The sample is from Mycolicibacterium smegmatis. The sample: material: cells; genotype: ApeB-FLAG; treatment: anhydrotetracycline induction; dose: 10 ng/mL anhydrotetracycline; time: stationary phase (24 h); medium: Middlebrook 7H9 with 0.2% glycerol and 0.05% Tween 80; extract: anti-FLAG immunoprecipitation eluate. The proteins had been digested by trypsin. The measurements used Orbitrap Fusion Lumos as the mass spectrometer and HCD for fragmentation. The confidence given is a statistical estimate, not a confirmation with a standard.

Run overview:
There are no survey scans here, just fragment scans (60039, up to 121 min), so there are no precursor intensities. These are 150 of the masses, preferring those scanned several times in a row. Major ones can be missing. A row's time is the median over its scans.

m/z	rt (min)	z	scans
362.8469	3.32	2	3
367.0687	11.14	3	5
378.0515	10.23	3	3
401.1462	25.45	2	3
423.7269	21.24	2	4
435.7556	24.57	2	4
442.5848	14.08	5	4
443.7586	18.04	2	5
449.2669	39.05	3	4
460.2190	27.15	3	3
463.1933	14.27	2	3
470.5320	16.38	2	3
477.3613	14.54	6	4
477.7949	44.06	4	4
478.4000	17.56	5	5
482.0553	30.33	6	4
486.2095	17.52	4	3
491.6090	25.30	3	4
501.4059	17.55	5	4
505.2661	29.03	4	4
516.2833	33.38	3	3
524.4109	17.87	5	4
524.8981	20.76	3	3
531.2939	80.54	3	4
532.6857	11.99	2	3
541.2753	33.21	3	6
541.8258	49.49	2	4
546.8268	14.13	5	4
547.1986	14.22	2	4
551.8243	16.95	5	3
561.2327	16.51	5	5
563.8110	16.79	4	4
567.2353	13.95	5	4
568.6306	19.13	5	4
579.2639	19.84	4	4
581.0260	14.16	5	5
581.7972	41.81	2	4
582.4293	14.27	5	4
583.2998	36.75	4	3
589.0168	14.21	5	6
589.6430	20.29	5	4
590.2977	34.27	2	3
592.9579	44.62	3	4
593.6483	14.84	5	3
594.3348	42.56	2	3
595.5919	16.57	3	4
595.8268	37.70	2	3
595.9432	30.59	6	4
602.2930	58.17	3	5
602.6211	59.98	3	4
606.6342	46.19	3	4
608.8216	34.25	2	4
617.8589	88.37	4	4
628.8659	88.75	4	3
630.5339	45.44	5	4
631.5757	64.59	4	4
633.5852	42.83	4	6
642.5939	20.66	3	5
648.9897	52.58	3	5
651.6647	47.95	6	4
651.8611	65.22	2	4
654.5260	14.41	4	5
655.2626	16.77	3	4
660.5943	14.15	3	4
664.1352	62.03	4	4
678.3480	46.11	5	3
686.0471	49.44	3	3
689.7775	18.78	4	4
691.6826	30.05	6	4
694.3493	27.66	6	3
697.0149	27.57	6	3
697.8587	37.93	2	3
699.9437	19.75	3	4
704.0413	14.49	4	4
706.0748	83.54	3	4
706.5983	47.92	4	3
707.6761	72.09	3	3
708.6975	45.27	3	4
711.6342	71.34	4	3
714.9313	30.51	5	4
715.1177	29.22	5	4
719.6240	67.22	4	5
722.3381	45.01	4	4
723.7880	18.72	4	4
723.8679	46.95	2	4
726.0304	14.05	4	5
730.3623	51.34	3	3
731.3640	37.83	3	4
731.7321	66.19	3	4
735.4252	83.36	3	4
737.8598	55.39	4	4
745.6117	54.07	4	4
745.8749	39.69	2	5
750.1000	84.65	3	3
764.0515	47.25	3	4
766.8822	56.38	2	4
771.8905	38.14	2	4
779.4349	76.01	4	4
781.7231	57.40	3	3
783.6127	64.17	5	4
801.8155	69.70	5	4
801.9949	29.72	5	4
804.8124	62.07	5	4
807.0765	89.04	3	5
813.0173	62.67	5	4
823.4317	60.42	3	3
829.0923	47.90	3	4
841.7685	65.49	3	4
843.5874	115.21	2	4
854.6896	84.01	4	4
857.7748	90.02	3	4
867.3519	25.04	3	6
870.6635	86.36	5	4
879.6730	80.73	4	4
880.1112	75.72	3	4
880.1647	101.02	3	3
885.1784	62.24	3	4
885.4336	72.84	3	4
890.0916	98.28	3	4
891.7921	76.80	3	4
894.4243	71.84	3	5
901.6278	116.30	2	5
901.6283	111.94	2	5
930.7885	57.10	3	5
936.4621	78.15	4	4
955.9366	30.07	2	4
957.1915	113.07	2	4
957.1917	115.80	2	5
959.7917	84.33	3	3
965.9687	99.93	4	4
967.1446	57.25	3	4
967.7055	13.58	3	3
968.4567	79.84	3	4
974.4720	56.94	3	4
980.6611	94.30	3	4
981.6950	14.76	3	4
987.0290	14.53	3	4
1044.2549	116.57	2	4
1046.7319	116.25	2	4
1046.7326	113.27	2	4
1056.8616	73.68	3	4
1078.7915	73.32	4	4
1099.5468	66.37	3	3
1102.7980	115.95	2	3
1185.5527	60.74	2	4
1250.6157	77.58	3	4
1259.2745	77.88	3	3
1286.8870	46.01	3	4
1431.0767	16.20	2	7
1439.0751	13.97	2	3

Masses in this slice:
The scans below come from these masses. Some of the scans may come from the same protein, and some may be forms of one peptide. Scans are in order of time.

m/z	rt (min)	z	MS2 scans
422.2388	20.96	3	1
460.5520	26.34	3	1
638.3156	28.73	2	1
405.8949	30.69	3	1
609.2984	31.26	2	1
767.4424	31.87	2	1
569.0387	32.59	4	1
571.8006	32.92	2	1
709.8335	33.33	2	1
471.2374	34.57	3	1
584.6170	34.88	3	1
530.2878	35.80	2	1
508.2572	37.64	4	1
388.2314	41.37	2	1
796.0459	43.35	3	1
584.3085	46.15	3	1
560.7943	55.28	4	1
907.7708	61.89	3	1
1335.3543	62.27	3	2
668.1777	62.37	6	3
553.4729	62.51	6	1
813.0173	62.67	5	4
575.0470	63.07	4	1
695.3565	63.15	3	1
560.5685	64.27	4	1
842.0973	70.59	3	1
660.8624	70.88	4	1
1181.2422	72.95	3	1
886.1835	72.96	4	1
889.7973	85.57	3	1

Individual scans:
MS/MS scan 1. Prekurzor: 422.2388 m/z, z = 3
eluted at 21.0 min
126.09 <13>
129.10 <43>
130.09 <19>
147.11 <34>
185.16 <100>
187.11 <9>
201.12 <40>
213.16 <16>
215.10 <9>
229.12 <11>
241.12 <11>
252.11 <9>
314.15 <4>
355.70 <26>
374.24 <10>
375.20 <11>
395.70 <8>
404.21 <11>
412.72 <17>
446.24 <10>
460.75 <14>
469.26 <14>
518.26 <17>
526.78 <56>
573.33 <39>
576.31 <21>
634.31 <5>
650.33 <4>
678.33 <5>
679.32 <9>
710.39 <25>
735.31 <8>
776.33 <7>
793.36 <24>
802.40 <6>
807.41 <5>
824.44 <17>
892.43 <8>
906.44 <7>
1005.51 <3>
Peptide candidates:
1) LVDLNHAQNIK - almost certain
From: DNA-directed RNA polymerase subunit beta' (rpoC, A0QS66)
Marked peaks: a2 at 185.16, y9²⁺ at 526.78, y1-H2O at 129.10, internal DL-CO at 201.12, y5 at 573.33, y1 at 147.11, y6²⁺ at 355.70, y6 at 710.39, y10²⁺ at 576.31, y1-NH3 at 130.09, y7²⁺ at 412.72, y9-NH3²⁺ at 518.26, y7 at 824.44, b2 at 213.16, y8²⁺ at 469.26, y8-NH3²⁺ at 460.75, y7-NH3²⁺ at 404.21, internal DL at 229.12, b8²⁺ at 446.24, y3 at 374.24, internal NH at 252.11, internal VD-CO at 187.11, internal VD at 215.10, y7-NH3 at 807.41, internal AQN at 314.15, b9 at 1005.51

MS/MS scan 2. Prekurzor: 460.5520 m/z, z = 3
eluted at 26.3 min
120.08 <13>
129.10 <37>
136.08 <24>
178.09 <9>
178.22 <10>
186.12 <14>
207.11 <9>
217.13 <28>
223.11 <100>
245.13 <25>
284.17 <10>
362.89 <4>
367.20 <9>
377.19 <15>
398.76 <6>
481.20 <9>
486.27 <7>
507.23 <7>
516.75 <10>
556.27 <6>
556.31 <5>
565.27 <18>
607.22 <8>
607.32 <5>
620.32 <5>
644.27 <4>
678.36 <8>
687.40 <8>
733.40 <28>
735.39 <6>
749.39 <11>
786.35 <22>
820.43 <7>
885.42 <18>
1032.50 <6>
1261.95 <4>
Peptide candidates:
1) SYPFVNEQMHK - almost certain
From: DNA-directed RNA polymerase subunit beta' (rpoC, A0QS66)
Marked peaks: a2 at 223.11, y1-H2O at 129.10, internal PF-CO at 217.13, internal PF at 245.13, Y immonium at 136.08, y6 at 786.35, y9²⁺ at 565.27, y7 at 885.42, y9³⁺ at 377.19, F immonium at 120.08, y8²⁺ at 516.75, y2 at 284.17, y9-H2O²⁺ at 556.27

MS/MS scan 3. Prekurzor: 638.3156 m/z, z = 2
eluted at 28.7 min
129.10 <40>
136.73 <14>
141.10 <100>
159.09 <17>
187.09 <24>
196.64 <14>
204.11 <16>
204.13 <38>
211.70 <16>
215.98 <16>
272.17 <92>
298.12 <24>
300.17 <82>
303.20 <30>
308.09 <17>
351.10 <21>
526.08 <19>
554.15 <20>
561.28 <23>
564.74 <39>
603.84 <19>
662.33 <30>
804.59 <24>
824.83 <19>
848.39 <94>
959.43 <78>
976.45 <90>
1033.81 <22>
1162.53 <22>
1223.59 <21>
Peptide candidates:
1) IWQDATEEVGK - almost certain
From: DNA-directed RNA polymerase subunit beta' (rpoC, A0QS66)
Marked peaks: y8 at 848.39, a2 at 272.17, y9 at 976.45, b2 at 300.17, y9-NH3 at 959.43, y1-H2O at 129.10, y2 at 204.13, y6 at 662.33, y3 at 303.20, y5 at 561.28, y10 at 1162.53, W immonium at 159.09

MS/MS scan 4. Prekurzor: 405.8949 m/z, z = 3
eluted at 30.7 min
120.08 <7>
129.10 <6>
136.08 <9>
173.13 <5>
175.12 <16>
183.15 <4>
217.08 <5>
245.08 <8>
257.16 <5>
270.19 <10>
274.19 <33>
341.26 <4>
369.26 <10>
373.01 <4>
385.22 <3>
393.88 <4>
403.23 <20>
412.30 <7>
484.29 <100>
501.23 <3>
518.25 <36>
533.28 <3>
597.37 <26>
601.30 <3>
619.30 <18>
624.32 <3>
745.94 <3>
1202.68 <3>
Peptide candidates:
1) RLVDLTDEVR - almost certain
From: NovD (MSMEG_3024, A0QWQ3)
Marked peaks: b4 at 484.29, y4 at 518.25, y2 at 274.19, b5 at 597.37, y3 at 403.23, y5 at 619.30, y1 at 175.12, b2 at 270.19, b3 at 369.26, internal DE at 245.08, internal TD at 217.08, y2-NH3 at 257.16, a3 at 341.26, y4-NH3 at 501.23, y3-H2O at 385.22, y5-H2O at 601.30

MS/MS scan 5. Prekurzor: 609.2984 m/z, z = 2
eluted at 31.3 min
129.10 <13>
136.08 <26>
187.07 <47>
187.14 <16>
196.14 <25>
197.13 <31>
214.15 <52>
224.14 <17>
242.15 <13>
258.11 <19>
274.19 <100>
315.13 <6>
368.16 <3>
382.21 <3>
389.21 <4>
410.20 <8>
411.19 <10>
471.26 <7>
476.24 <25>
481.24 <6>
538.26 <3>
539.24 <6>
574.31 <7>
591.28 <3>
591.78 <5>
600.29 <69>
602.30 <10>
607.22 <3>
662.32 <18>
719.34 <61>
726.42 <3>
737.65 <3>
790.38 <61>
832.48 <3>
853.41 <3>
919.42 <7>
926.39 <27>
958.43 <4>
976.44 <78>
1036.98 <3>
Peptide candidates:
1) QIGEAGWSDVR - almost certain
From: Demethylmenaquinone methyltransferase (menG, A0QRH1)
Marked peaks: y2 at 274.19, y9 at 976.44, p-H2O²⁺ at 600.29, y6 at 719.34, y7 at 790.38, a2 at 214.15, internal GE at 187.07, b9-H2O at 926.39, y4 at 476.24, internal GEA at 258.11, y5 at 662.32, b2-H2O at 224.14, b2 at 242.15, b4-NH3 at 411.19, b4-H2O at 410.20, y8 at 919.42, b5-H2O at 481.24, b6-NH3 at 539.24, internal GEAG at 315.13, y3 at 389.21, y9-H2O at 958.43, b6-H2O at 538.26

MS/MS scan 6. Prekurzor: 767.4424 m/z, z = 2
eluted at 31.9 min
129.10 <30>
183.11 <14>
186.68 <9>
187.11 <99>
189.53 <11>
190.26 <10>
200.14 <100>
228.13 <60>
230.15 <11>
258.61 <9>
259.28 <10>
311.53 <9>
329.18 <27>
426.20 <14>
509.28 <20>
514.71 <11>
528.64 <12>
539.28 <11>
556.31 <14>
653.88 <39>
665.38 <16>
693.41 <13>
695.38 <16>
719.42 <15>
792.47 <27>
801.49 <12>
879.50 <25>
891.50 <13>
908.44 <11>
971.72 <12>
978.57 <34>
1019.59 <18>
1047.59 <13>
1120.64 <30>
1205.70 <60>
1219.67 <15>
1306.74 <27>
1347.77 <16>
Peptide candidates:
1) NLTGGIVALHAATKPA - almost certain
From: Demethylmenaquinone methyltransferase (menG, A0QRH1)
Marked peaks: a2 at 200.14, y2 at 187.11, b2 at 228.13, y13 at 1205.70, y14²⁺ at 653.88, y10 at 978.57, y14 at 1306.74, b3 at 329.18, y9 at 879.50, a11 at 1019.59, y7 at 695.38, b14 at 1347.77, b14-H2O²⁺ at 665.38, b13 at 1219.67, b5-NH3 at 426.20, b6 at 556.31, b11 at 1047.59, b6-NH3 at 539.28, internal TK at 230.15

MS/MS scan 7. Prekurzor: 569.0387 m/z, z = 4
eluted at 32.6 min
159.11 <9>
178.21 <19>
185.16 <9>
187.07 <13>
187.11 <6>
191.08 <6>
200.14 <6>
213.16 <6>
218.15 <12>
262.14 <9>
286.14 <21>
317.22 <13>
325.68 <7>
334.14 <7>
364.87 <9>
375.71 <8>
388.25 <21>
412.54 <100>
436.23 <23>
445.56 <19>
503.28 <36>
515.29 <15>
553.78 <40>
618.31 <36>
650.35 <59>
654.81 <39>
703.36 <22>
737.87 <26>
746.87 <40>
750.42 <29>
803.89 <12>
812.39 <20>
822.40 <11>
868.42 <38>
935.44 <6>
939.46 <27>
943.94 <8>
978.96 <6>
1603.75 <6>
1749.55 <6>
Peptide candidates:
1) SRASLEKNPHDVASMFDAVAK - almost certain
From: Demethylmenaquinone methyltransferase (menG, A0QRH1)
Marked peaks: b11³⁺ at 412.54, y6 at 650.35, b14²⁺ at 746.87, y8 at 868.42, y5 at 503.28, b11²⁺ at 618.31, y9 at 939.46, b14-H2O²⁺ at 737.87, b13²⁺ at 703.36, internal DVA at 286.14, y4 at 388.25, b15²⁺ at 812.39, b12³⁺ at 445.56, b5 at 515.29, internal DA at 187.07, y3 at 317.22, y2 at 218.15, b15-NH3²⁺ at 803.89, y3²⁺ at 159.11, internal FDA at 334.14, y6²⁺ at 325.68, b18²⁺ at 978.96, y2-H2O at 200.14

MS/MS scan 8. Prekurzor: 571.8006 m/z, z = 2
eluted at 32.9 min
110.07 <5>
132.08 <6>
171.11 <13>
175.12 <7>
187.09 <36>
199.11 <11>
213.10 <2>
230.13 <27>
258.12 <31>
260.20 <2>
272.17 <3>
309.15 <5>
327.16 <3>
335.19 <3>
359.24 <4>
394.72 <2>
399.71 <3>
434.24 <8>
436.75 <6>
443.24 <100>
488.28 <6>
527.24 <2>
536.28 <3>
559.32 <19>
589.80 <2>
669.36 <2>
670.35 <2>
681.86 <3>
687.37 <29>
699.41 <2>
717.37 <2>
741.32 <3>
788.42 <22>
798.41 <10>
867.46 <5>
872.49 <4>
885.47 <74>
Peptide candidates:
1) AWPTQAELAR - almost certain
From: Demethylmenaquinone methyltransferase (menG, A0QRH1)
Marked peaks: y8²⁺ at 443.24, y8 at 885.47, b2 at 258.12, y6 at 687.37, a2 at 230.13, y7 at 788.42, y5 at 559.32, internal PT-CO at 171.11, internal PT at 199.11, y8-H2O²⁺ at 434.24, y1 at 175.12, y4 at 488.28, internal PTQ-H2O at 309.15, y8-H2O at 867.46, y3 at 359.24, internal PTQ at 327.16, y9²⁺ at 536.28, y6-H2O²⁺ at 335.19, y7²⁺ at 394.72, y6-NH3 at 670.35, y6-H2O at 669.36, internal PTQAE at 527.24

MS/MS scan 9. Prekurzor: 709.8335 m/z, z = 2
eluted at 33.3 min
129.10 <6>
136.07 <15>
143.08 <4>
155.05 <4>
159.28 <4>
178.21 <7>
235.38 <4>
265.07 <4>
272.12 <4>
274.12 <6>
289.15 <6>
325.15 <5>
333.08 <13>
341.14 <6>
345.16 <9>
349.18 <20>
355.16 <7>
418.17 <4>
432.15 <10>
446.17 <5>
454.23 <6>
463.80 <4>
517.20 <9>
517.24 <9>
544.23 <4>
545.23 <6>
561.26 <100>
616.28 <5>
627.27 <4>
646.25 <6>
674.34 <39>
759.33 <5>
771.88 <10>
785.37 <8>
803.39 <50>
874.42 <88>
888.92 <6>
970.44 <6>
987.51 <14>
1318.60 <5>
Peptide candidates:
1) VGDC(+57.02)LAEIPDSSR - almost certain
From: Septum formation-related domain-containing protein (MSMEG_0823, A0QQN9)
Marked peaks: y5 at 561.26, y8 at 874.42, y7 at 803.39, y6 at 674.34, y3 at 349.18, y9 at 987.51, internal GDC(+57.02) at 333.08, b4 at 432.15, a5 at 517.24, internal C(+57.02)LA at 345.16, y7-H2O at 785.37, internal C(+57.02)L at 274.12, a2 at 129.10, b5 at 545.23, b6 at 616.28, internal GDC(+57.02)L at 446.17, y5-NH3 at 544.23, b3 at 272.12

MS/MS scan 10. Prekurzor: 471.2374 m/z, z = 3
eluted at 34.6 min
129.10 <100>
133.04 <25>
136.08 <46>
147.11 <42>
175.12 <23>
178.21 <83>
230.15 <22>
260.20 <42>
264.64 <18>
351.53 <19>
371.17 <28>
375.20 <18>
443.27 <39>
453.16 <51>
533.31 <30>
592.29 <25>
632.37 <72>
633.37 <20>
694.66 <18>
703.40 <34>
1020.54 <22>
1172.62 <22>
Peptide candidates: no peptide assigned

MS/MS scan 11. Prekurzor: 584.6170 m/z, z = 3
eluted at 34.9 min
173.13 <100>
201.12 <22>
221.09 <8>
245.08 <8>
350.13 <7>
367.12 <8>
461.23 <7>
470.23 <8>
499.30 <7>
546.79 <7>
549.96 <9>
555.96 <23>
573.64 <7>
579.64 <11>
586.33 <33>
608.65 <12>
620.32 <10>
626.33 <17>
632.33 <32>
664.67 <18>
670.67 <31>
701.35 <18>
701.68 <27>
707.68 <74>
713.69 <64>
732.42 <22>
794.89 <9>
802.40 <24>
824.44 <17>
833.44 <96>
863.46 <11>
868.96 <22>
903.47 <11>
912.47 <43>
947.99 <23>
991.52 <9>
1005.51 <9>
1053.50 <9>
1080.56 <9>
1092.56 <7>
Peptide candidates:
1) YGEYFTGAMGAESIKK - highly likely
From: DNA-directed RNA polymerase subunit beta' (rpoC, A0QS66)
Marked peaks: y7 at 732.42, y8 at 863.46, y12²⁺ at 620.32, y15²⁺ at 794.89, y10 at 991.52, b2 at 221.09, b3 at 350.13, y11²⁺ at 546.79, y11 at 1092.56
Probably co-isolated: TVEDASAPFRIVGGHTDSPNLR (4+, m/z 585.55): b2 at 201.12, y4 at 499.30, y5 at 586.33, y6 at 701.35, y7 at 802.40, y10 at 1053.50

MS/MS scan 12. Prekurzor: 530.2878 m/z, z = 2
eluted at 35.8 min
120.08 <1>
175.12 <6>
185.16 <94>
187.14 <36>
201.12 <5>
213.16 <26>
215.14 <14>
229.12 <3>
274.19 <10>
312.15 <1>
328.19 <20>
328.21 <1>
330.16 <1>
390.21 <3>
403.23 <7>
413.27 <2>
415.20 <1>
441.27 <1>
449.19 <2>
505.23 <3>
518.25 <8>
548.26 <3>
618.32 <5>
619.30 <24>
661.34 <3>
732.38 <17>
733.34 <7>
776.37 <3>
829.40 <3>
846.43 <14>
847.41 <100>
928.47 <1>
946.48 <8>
Relative to scan 4, the neutral mass is about 156.10 Da lighter. Recurring here: scan 4's y1, y2, y3, y4 and y5. Moved by the same mass: that scan's b3 to 213.16 (b2 here), b4 to 328.19 (b3 here), b5 to 441.27 (b4 here).
Peptide candidates:
1) LVDLTDEVR - almost certain
From: NovD (MSMEG_3024, A0QWQ3)
Marked peaks: y7 at 847.41, a2 at 185.16, b2 at 213.16, y5 at 619.30, b3 at 328.19, y6 at 732.38, y2 at 274.19, y4 at 518.25, y8 at 946.48, y3 at 403.23, y1 at 175.12, internal DL-CO at 201.12, y7-H2O at 829.40, internal DL at 229.12, a4 at 413.27, internal DLT at 330.16, internal DLT-H2O at 312.15, y7-H2O²⁺ at 415.20, b4 at 441.27, y8-H2O at 928.47
Probably co-isolated: TLLDIDNTR (2+, m/z 530.78): b2 at 215.14, y3 at 390.21, y4 at 505.23, y5 at 618.32, y6 at 733.34, y7 at 846.43

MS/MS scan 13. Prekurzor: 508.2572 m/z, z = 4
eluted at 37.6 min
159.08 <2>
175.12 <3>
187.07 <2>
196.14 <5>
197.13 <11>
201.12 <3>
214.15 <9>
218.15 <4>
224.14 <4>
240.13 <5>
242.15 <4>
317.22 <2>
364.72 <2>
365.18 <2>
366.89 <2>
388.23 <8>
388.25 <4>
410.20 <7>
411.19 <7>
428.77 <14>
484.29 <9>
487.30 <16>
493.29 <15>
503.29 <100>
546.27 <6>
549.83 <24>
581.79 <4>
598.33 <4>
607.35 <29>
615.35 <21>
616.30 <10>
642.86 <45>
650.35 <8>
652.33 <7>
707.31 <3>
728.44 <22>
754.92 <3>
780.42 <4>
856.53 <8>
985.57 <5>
Against scan 7, this peptide measures about 243.13 Da lighter. Shared peaks include scan 7's y2, y3, y4 and y6. Shifted by that mass, divided by the ion's charge: scan 7's b13²⁺ to 581.79 (b11²⁺ here).
Peptide candidates:
1) ASLEKNPHDVASMFDAVAK - highly likely
From: Demethylmenaquinone methyltransferase (menG, A0QRH1)
Marked peaks: b12-H2O²⁺ at 616.30, y6 at 650.35, b10²⁺ at 546.27, y2 at 218.15, internal AVA at 242.15, y4 at 388.25, b11²⁺ at 581.79, y2-NH3 at 201.12, b2 at 159.08, y3 at 317.22

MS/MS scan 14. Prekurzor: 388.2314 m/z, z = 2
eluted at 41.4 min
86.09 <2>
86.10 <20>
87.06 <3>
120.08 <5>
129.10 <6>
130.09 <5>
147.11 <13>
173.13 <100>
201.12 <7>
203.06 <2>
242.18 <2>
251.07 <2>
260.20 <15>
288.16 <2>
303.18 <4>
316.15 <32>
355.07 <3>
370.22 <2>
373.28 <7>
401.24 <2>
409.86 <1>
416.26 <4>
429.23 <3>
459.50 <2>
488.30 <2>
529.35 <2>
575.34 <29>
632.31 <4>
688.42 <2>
Peptide candidates:
1) SLSDLLK - almost certain
From: DNA-directed RNA polymerase subunit beta' (rpoC, A0QS66)
Marked peaks: a2 at 173.13, internal LSD at 316.15, y5 at 575.34, L/I immonium at 86.10, y2 at 260.20, y1 at 147.11, b2 at 201.12, y3 at 373.28, y1-H2O at 129.10, y1-NH3 at 130.09, internal LSDL at 429.23, y4 at 488.30, y2-H2O at 242.18, b3 at 288.16, internal SD at 203.06, y6 at 688.42

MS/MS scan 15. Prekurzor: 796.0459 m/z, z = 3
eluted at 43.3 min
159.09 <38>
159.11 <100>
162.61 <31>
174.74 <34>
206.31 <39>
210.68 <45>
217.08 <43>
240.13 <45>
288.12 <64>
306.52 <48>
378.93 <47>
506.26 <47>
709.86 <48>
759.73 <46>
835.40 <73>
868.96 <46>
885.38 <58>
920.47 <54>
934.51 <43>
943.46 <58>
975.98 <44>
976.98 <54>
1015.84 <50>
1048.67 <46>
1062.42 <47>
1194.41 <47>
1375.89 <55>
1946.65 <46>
Peptide candidates: not identified

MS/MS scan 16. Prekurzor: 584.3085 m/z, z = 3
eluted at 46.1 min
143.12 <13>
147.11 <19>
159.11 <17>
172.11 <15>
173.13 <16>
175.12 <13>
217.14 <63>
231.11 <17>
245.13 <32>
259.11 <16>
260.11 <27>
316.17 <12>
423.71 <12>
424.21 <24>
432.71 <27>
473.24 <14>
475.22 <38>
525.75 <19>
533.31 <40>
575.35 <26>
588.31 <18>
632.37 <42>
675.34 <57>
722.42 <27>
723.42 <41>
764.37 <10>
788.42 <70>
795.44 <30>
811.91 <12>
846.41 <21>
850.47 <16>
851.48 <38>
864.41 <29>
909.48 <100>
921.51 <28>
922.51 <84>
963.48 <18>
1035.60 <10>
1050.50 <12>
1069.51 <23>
Peptide candidates:
1) RYDLTNTVLSLGQDR - highly likely
From: Demethylmenaquinone methyltransferase (menG, A0QRH1)
Marked peaks: y7 at 788.42, y6 at 675.34, y4 at 475.22, b7 at 864.41, b7²⁺ at 432.71, b7-H2O at 846.41, y5 at 588.31, b8 at 963.48, b8-H2O²⁺ at 473.24, y1 at 175.12, b7-H2O²⁺ at 423.71
Probably co-isolated: VC(+57.02)NYVSWIK (2+, m/z 584.79): y1 at 147.11, b2 at 260.11, y4 at 533.31, y5 at 632.37, y6 at 795.44, y7 at 909.48, y8 at 1069.51

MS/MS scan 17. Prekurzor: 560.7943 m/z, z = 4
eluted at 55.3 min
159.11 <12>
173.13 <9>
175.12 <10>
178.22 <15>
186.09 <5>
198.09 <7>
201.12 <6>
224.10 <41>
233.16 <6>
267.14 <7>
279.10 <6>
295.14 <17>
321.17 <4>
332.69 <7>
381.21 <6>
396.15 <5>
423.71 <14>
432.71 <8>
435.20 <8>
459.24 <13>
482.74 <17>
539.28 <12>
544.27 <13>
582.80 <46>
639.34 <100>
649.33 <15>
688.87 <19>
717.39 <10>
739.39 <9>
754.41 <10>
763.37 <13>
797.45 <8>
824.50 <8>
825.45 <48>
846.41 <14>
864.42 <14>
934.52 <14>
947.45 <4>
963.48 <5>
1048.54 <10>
Relative to scan 16, the neutral mass is about 489.24 Da heavier. Recurring here: that scan's b7, b7²⁺, b8 and y1.
Peptide candidates:
1) RYDLTNTVLSLGQDRFWR - almost certain
From: Demethylmenaquinone methyltransferase (menG, A0QRH1)
Marked peaks: y10²⁺ at 639.34, y9²⁺ at 582.80, y11²⁺ at 688.87, y7²⁺ at 482.74, b5 at 649.33, b7 at 864.42, b7-H2O²⁺ at 423.71, b7-H2O at 846.41, b6 at 763.37, y8²⁺ at 539.28, y1 at 175.12, internal TV-CO at 173.13, y12²⁺ at 739.39, b3 at 435.20, b7²⁺ at 432.71, y4²⁺ at 332.69, internal TV at 201.12, internal YD at 279.10, internal GQ at 186.09, b8 at 963.48, y7-NH3 at 947.45

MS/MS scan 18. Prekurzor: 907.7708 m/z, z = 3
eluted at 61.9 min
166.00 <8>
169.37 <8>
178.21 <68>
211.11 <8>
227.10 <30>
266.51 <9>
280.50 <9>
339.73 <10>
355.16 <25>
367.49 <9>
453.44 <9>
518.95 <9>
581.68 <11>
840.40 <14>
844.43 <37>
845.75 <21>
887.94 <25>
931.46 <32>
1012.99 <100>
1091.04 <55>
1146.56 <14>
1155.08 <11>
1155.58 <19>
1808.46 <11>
Peptide candidates:
1) DAPEQGVYSSPAEAIMAMDRGALSVR - about even
From: DNA-directed RNA polymerase subunit beta' (rpoC, A0QS66), if the peptide is right
Marked peaks: y19²⁺ at 1012.99, y21²⁺ at 1091.04, y16²⁺ at 844.43, y18²⁺ at 931.46, internal PE at 227.10, internal PEQ at 355.16, y17²⁺ at 887.94, y24³⁺ at 845.75, y22-NH3²⁺ at 1146.56

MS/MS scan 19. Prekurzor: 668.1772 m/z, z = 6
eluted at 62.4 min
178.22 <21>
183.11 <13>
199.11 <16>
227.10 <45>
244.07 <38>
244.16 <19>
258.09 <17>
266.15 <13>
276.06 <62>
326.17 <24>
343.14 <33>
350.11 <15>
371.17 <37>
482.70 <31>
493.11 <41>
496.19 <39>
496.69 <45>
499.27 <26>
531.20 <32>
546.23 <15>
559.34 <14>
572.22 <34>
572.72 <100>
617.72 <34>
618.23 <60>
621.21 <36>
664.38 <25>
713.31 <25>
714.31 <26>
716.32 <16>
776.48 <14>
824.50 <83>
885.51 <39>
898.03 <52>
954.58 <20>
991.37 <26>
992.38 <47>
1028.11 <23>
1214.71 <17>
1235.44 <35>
Peptide candidates:
1) DC(+57.02)GC(+57.02)KPC(+57.02)IC(+57.02)TVPEVSSVFIFPPKPKDVLTITLTPK - highly likely
Marked peaks: y15²⁺ at 824.50, b2 at 276.06, y16²⁺ at 898.03, internal PE at 227.10, b8²⁺ iso1 at 496.69, b4 at 493.11, b8²⁺ at 496.19, internal PC(+57.02)I at 371.17, b5 at 621.21, b10-H2O²⁺ at 617.72, internal PC(+57.02)IC(+57.02) at 531.20, internal KPC(+57.02)I at 499.27, b8 at 991.37, internal VPE at 326.17, y18²⁺ at 1028.11, y17²⁺ at 954.58, y2 at 244.16, internal PC(+57.02) at 258.09, internal TP at 199.11, y5 at 559.34

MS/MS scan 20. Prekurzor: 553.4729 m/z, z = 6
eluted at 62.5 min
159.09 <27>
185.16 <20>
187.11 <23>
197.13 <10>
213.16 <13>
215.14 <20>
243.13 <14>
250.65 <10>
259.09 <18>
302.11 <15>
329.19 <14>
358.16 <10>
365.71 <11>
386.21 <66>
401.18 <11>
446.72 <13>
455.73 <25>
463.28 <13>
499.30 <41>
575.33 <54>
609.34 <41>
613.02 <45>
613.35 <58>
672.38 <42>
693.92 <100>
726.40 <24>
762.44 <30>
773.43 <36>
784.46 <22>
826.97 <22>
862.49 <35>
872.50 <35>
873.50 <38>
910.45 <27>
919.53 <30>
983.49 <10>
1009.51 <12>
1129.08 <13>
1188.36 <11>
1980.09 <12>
Peptide candidates:
1) QRPQVWDVLEEVIAEHPVLLNRAPTLHR - highly likely
From: DNA-directed RNA polymerase subunit beta' (rpoC, A0QS66)
Marked peaks: y12²⁺ at 693.92, y16³⁺ iso1 at 613.35, y15³⁺ at 575.33, y16³⁺ at 613.02, b5 at 609.34, y15²⁺ at 862.49, y13²⁺ at 762.44, W immonium at 159.09, b7 at 910.45, b7²⁺ at 455.73, y14²⁺ at 826.97, internal VL-CO at 185.16, internal TL at 215.14, internal EE at 259.09, internal WD at 302.11, internal LE at 243.13, b7-H2O²⁺ at 446.72, internal VL at 213.16, b8 at 1009.51, internal VWD at 401.18, internal PV at 197.13
Probably co-isolated: FGRLDALVLTALGGPR (3+, m/z 552.66): y3 at 329.19, y4 at 386.21, y5 at 499.30, b7 at 773.43, y8 at 784.46, b8 at 872.50

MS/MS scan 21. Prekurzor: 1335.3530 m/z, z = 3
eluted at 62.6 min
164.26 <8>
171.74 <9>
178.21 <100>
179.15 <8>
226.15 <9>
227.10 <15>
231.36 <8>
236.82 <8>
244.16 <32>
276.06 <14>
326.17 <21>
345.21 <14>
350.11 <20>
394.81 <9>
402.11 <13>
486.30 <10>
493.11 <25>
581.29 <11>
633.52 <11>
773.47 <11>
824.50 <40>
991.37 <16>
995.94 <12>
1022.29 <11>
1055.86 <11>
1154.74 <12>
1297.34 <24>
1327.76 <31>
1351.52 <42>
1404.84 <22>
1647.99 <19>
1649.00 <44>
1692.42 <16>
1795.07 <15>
The same neutral mass as scan 19, at another charge and at about the same time. Shared peaks include scan 19's b2, b4, b8, y2 and y15²⁺.
Peptide candidates:
1) DC(+57.02)GC(+57.02)KPC(+57.02)IC(+57.02)TVPEVSSVFIFPPKPKDVLTITLTPK - highly likely
Marked peaks: b11 at 1351.52, y15²⁺ at 824.50, y2 at 244.16, b4 at 493.11, internal VPE at 326.17, y15 at 1647.99, b8 at 991.37, y30²⁺ at 1692.42, y16 at 1795.07, y3 at 345.21, b2 at 276.06, y7 at 773.47, y2-H2O at 226.15

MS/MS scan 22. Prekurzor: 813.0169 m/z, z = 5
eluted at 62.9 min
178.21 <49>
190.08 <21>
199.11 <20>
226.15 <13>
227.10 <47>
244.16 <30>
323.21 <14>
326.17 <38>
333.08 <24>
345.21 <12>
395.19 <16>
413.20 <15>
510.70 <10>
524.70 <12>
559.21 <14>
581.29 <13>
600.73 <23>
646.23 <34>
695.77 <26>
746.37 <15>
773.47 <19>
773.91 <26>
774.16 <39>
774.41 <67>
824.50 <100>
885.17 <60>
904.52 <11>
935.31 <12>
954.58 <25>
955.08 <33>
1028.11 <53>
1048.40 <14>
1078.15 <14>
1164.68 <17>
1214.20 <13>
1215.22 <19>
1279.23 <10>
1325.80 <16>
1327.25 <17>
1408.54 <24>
Peptide candidates:
1) (+57.02)-DC(+57.02)GC(+57.02)KPC(+57.02)IC(+57.02)TVPEVSSVFIFPPKPKDVLTITLTPK - less likely
Marked peaks: y15²⁺ at 824.50, y24³⁺ at 885.17, y18²⁺ at 1028.11, internal PE at 227.10, internal VPE at 326.17, b10-H2O²⁺ at 646.23, y17²⁺ iso1 at 955.08, y2 at 244.16, b11-H2O²⁺ at 695.77, y17²⁺ at 954.58, b11 at 1408.54, b2 at 333.08, internal TP at 199.11, y7 at 773.47, y21²⁺ at 1164.68, y24²⁺ at 1327.25, y12 at 1325.80, internal PEVS at 413.20, b8 at 1048.40, internal PPK at 323.21, y22²⁺ at 1214.20, y2-H2O at 226.15, b8²⁺ at 524.70, y3 at 345.21, b7 at 935.31

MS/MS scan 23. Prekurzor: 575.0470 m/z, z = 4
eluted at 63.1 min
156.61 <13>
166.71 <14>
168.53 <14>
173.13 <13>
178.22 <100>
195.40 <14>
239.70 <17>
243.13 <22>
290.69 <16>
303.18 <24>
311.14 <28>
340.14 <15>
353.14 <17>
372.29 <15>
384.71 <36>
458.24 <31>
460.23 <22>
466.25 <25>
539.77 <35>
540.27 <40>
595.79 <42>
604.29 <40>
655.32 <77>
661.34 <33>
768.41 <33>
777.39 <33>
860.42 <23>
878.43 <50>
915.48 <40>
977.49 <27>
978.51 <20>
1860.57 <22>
Peptide candidates:
1) SSFREGLTVLEYFINTHGAR - highly likely
From: DNA-directed RNA polymerase subunit beta' (rpoC, A0QS66)
Marked peaks: y6 at 655.32, b8 at 878.43, y10²⁺ at 604.29, y9²⁺ iso1 at 540.27, y8 at 915.48, y7²⁺ at 384.71, y9²⁺ at 539.77, y7 at 768.41, b7 at 777.39, y8²⁺ at 458.24, internal YF at 311.14, b9 at 977.49, y3 at 303.18, b8-H2O at 860.42, internal LE at 243.13

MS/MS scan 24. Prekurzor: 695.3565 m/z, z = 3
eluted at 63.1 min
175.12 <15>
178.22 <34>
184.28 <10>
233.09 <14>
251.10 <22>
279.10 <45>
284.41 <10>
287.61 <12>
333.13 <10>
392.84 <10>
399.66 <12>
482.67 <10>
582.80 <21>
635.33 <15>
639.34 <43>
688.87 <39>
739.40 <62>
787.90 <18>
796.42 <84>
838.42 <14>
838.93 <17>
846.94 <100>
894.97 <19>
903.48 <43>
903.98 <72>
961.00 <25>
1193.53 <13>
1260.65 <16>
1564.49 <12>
Compared with scan 17, this peptide measures about 156.10 Da lighter. The peaks in common include scan 17's y1, y9²⁺, y10²⁺, y11²⁺ and y12²⁺. Moved by the same mass: scan 17's b3 to 279.10 (b2 here).
Peptide candidates:
1) YDLTNTVLSLGQDRFWR - almost certain
From: Demethylmenaquinone methyltransferase (menG, A0QRH1)
Marked peaks: y14²⁺ at 846.94, y13²⁺ at 796.42, y15²⁺ iso1 at 903.98, y12²⁺ at 739.40, b2 at 279.10, y10²⁺ at 639.34, y15²⁺ at 903.48, y11²⁺ at 688.87, y16²⁺ at 961.00, a2 at 251.10, y9²⁺ at 582.80, y15-NH3²⁺ at 894.97, y13-NH3²⁺ at 787.90, y14-NH3²⁺ iso1 at 838.93, y10-NH3 at 1260.65, y1 at 175.12, y14-NH3²⁺ at 838.42

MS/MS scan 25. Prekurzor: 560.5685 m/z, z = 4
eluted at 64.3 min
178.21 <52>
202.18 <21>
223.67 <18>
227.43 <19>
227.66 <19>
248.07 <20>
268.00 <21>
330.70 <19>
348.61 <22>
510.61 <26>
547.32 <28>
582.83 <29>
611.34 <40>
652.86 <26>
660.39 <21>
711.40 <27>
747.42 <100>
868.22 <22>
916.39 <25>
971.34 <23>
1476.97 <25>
Peptide candidates:
1) IGPADKVLDLAAGTAVSTVELAK - about even
From: Demethylmenaquinone methyltransferase (menG, A0QRH1), if the peptide is right
Marked peaks: y7 at 747.42, b13²⁺ at 611.34, b12²⁺ at 582.83, b11²⁺ at 547.32, b14-H2O²⁺ at 652.86, y6 at 660.39, y6²⁺ at 330.70

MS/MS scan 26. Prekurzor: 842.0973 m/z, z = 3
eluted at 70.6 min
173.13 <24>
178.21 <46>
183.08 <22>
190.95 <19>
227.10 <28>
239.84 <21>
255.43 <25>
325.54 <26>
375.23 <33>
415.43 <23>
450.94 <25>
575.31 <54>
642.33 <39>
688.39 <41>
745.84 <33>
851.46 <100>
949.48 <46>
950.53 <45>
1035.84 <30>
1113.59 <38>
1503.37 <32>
Peptide candidates:
1) ALPAMATAVSSNPEAYVYLAESIR - highly likely
From: Demethylmenaquinone methyltransferase (menG, A0QRH1)
Marked peaks: y7 at 851.46, y5 at 575.31, y8 at 950.53, y6 at 688.39, y9 at 1113.59, y3 at 375.23, internal PE at 227.10

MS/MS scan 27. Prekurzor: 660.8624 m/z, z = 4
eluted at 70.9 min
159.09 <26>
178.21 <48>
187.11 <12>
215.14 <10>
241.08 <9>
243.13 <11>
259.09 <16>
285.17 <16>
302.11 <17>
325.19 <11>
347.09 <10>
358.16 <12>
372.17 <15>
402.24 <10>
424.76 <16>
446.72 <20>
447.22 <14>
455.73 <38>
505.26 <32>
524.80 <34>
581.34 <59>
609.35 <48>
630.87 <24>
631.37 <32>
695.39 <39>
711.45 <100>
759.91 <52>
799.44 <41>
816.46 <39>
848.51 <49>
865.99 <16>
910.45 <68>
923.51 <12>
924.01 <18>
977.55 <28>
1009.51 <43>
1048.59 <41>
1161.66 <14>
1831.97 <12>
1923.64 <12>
Relative to scan 20, the neutral mass is about 675.37 Da lighter. Recurring here: scan 20's b5, b7, b7²⁺ and b8. Shifted by that mass, divided by the ion's charge: that scan's y13²⁺ to 424.76 (y7²⁺ here), y15²⁺ to 524.80 (y9²⁺ here).
Peptide candidates:
1) QRPQVWDVLEEVIAEHPVLLNR - almost certain
From: DNA-directed RNA polymerase subunit beta' (rpoC, A0QS66)
Marked peaks: y6 at 711.45, b7 at 910.45, y10²⁺ at 581.34, y13²⁺ at 759.91, y7 at 848.51, b5 at 609.35, b8 at 1009.51, y9 at 1048.59, y14²⁺ at 816.46, y12²⁺ at 695.39, b7²⁺ at 455.73, y9²⁺ at 524.80, y11²⁺ iso1 at 631.37, b8²⁺ at 505.26, y8 at 977.55, W immonium at 159.09, y11²⁺ at 630.87, b7-H2O²⁺ at 446.72, y16²⁺ iso1 at 924.01, internal WD at 302.11, internal EE at 259.09, b2 at 285.17, y7²⁺ at 424.76, y15²⁺ at 865.99, internal LEE at 372.17, b7-NH3²⁺ at 447.22, y10 at 1161.66, y16²⁺ at 923.51, internal EEV at 358.16, internal LE at 243.13, internal PQV at 325.19, internal LE-CO at 215.14, y3 at 402.24, internal EE-H2O at 241.08

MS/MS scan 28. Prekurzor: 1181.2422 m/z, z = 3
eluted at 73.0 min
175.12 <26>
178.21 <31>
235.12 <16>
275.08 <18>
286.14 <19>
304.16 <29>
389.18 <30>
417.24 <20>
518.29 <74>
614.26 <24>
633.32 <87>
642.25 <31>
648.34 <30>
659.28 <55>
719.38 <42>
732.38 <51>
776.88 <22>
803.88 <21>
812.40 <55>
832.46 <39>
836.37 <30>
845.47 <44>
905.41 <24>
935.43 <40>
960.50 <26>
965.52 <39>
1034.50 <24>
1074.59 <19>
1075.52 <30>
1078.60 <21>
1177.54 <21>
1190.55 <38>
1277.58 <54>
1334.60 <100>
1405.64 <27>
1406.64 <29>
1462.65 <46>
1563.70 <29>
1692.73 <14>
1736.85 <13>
Peptide candidates:
1) DGLC(+57.02)NVFVPHATAGLAIIETGAGSDDDLVDTLER - almost certain
From: NovD (MSMEG_3024, A0QWQ3)
Marked peaks: y12 at 1334.60, y5 at 633.32, y4 at 518.29, b16²⁺ at 812.40, b6 at 659.28, y11 at 1277.58, y6 at 732.38, y14 at 1462.65, y7 at 845.47, y10 at 1190.55, b6-NH3 at 642.25, y9 at 1075.52, y13 iso1 at 1406.64, y2 at 304.16, y15 at 1563.70, y13 at 1405.64, y8 at 960.50, y1 at 175.12, b8 at 905.41, b15²⁺ at 776.88, b16-NH3²⁺ at 803.88, y3 at 417.24, b3 at 286.14, internal C(+57.02)N at 275.08, internal PH at 235.12, y16 at 1692.73, b17 at 1736.85

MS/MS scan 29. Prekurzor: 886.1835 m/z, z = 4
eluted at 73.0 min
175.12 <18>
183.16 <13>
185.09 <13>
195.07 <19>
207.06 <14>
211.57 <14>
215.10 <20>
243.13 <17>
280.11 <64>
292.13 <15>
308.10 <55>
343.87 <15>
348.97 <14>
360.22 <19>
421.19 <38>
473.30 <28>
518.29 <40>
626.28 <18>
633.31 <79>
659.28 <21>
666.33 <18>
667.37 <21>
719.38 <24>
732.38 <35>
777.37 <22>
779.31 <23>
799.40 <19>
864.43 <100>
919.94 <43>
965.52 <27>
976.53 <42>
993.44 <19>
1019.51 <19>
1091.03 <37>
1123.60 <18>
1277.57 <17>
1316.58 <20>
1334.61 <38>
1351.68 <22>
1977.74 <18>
Same neutral mass as scan 28, at another charge and at about the same time. Recurring here: scan 28's b6, y1, y4, y5, y6 and y11.
Peptide candidates:
1) DGLC(+57.02)NVFVPHATAGLAIIETGAGSDDDLVDTLER - about even
From: NovD (MSMEG_3024, A0QWQ3), if the peptide is right
Marked peaks: y5 at 633.31, y4 at 518.29, y6 at 732.38, b6 at 659.28, y12-H2O at 1316.58, y1 at 175.12, y11 at 1277.57

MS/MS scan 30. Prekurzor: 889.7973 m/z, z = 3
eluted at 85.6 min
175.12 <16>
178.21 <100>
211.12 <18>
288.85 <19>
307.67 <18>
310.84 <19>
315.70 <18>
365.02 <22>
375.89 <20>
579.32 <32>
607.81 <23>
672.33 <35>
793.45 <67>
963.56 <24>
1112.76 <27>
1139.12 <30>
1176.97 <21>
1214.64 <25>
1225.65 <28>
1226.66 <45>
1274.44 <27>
Peptide candidates:
1) VAGDATRLPFADEVFDAVTISFGLR - highly likely
From: Demethylmenaquinone methyltransferase (menG, A0QRH1)
Marked peaks: y7 at 793.45, b13²⁺ at 672.33, y5 at 579.32, y11 at 1225.65, y9 at 963.56, b12²⁺ at 607.81, y1 at 175.12

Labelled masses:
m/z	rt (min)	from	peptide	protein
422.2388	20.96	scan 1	LVDLNHAQNIK	rpoC
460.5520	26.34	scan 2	SYPFVNEQMHK	rpoC
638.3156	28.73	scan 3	IWQDATEEVGK	rpoC
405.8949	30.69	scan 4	RLVDLTDEVR	NovD (A0QWQ3)
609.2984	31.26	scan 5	QIGEAGWSDVR	menG
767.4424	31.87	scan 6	NLTGGIVALHAATKPA	menG
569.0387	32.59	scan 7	SRASLEKNPHDVASMFDAVAK	menG
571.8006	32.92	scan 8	AWPTQAELAR	menG
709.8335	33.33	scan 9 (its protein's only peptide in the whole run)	VGDC(+57.02)LAEIPDSSR	Septum formation-related domain-containing protein (A0QQN9) (rests on one peptide)
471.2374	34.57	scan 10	unknown	-
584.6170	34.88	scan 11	YGEYFTGAMGAESIKK	rpoC
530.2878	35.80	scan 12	LVDLTDEVR	NovD (A0QWQ3)
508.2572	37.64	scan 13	ASLEKNPHDVASMFDAVAK	menG
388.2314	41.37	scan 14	SLSDLLK	rpoC
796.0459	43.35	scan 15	unknown	-
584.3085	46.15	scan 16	RYDLTNTVLSLGQDR	menG
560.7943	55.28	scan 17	RYDLTNTVLSLGQDRFWR	menG
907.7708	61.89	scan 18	DAPEQGVYSSPAEAIMAMDRGALSVR (uncertain)	rpoC, if the peptide is right
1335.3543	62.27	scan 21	DC(+57.02)GC(+57.02)KPC(+57.02)IC(+57.02)TVPEVSSVFIFPPKPKDVLTITLTPK	-
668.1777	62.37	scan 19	DC(+57.02)GC(+57.02)KPC(+57.02)IC(+57.02)TVPEVSSVFIFPPKPKDVLTITLTPK	-
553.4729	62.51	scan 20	QRPQVWDVLEEVIAEHPVLLNRAPTLHR	rpoC
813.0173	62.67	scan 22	(+57.02)-DC(+57.02)GC(+57.02)KPC(+57.02)IC(+57.02)TVPEVSSVFIFPPKPKDVLTITLTPK (only a guess)	-
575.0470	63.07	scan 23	SSFREGLTVLEYFINTHGAR	rpoC
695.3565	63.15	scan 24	YDLTNTVLSLGQDRFWR	menG
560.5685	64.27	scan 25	IGPADKVLDLAAGTAVSTVELAK (uncertain)	menG, if the peptide is right
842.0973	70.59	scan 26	ALPAMATAVSSNPEAYVYLAESIR	menG
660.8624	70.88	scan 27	QRPQVWDVLEEVIAEHPVLLNR	rpoC
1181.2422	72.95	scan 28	DGLC(+57.02)NVFVPHATAGLAIIETGAGSDDDLVDTLER	NovD (A0QWQ3)
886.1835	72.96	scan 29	DGLC(+57.02)NVFVPHATAGLAIIETGAGSDDDLVDTLER (uncertain)	NovD (A0QWQ3), if the peptide is right
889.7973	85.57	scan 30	VAGDATRLPFADEVFDAVTISFGLR	menG

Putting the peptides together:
- Scans 1, 2, 3, 11, 14, 20, 23 and 27: 8 peptides of DNA-directed RNA polymerase subunit beta' (rpoC, A0QS66). These scans cover residues 248-263, 401-407, 460-470, 479-506, 679-689, 776-786 and 837-856 of its 1317 residues. Scan 18 may belong here too.
- Scans 4, 12 and 28: 3 peptides of NovD (MSMEG_3024, A0QWQ3). These scans cover residues 10-19 and 27-60 of its 129 residues. Scan 29 may belong here too.
- Scans 5, 6, 7, 8, 13, 16, 17, 24, 26 and 30: 10 peptides of Demethylmenaquinone methyltransferase (menG, A0QRH1). These scans cover residues 2-40, 97-121, 167-211 and 214-229 of its 229 residues. Scan 25 may belong here too.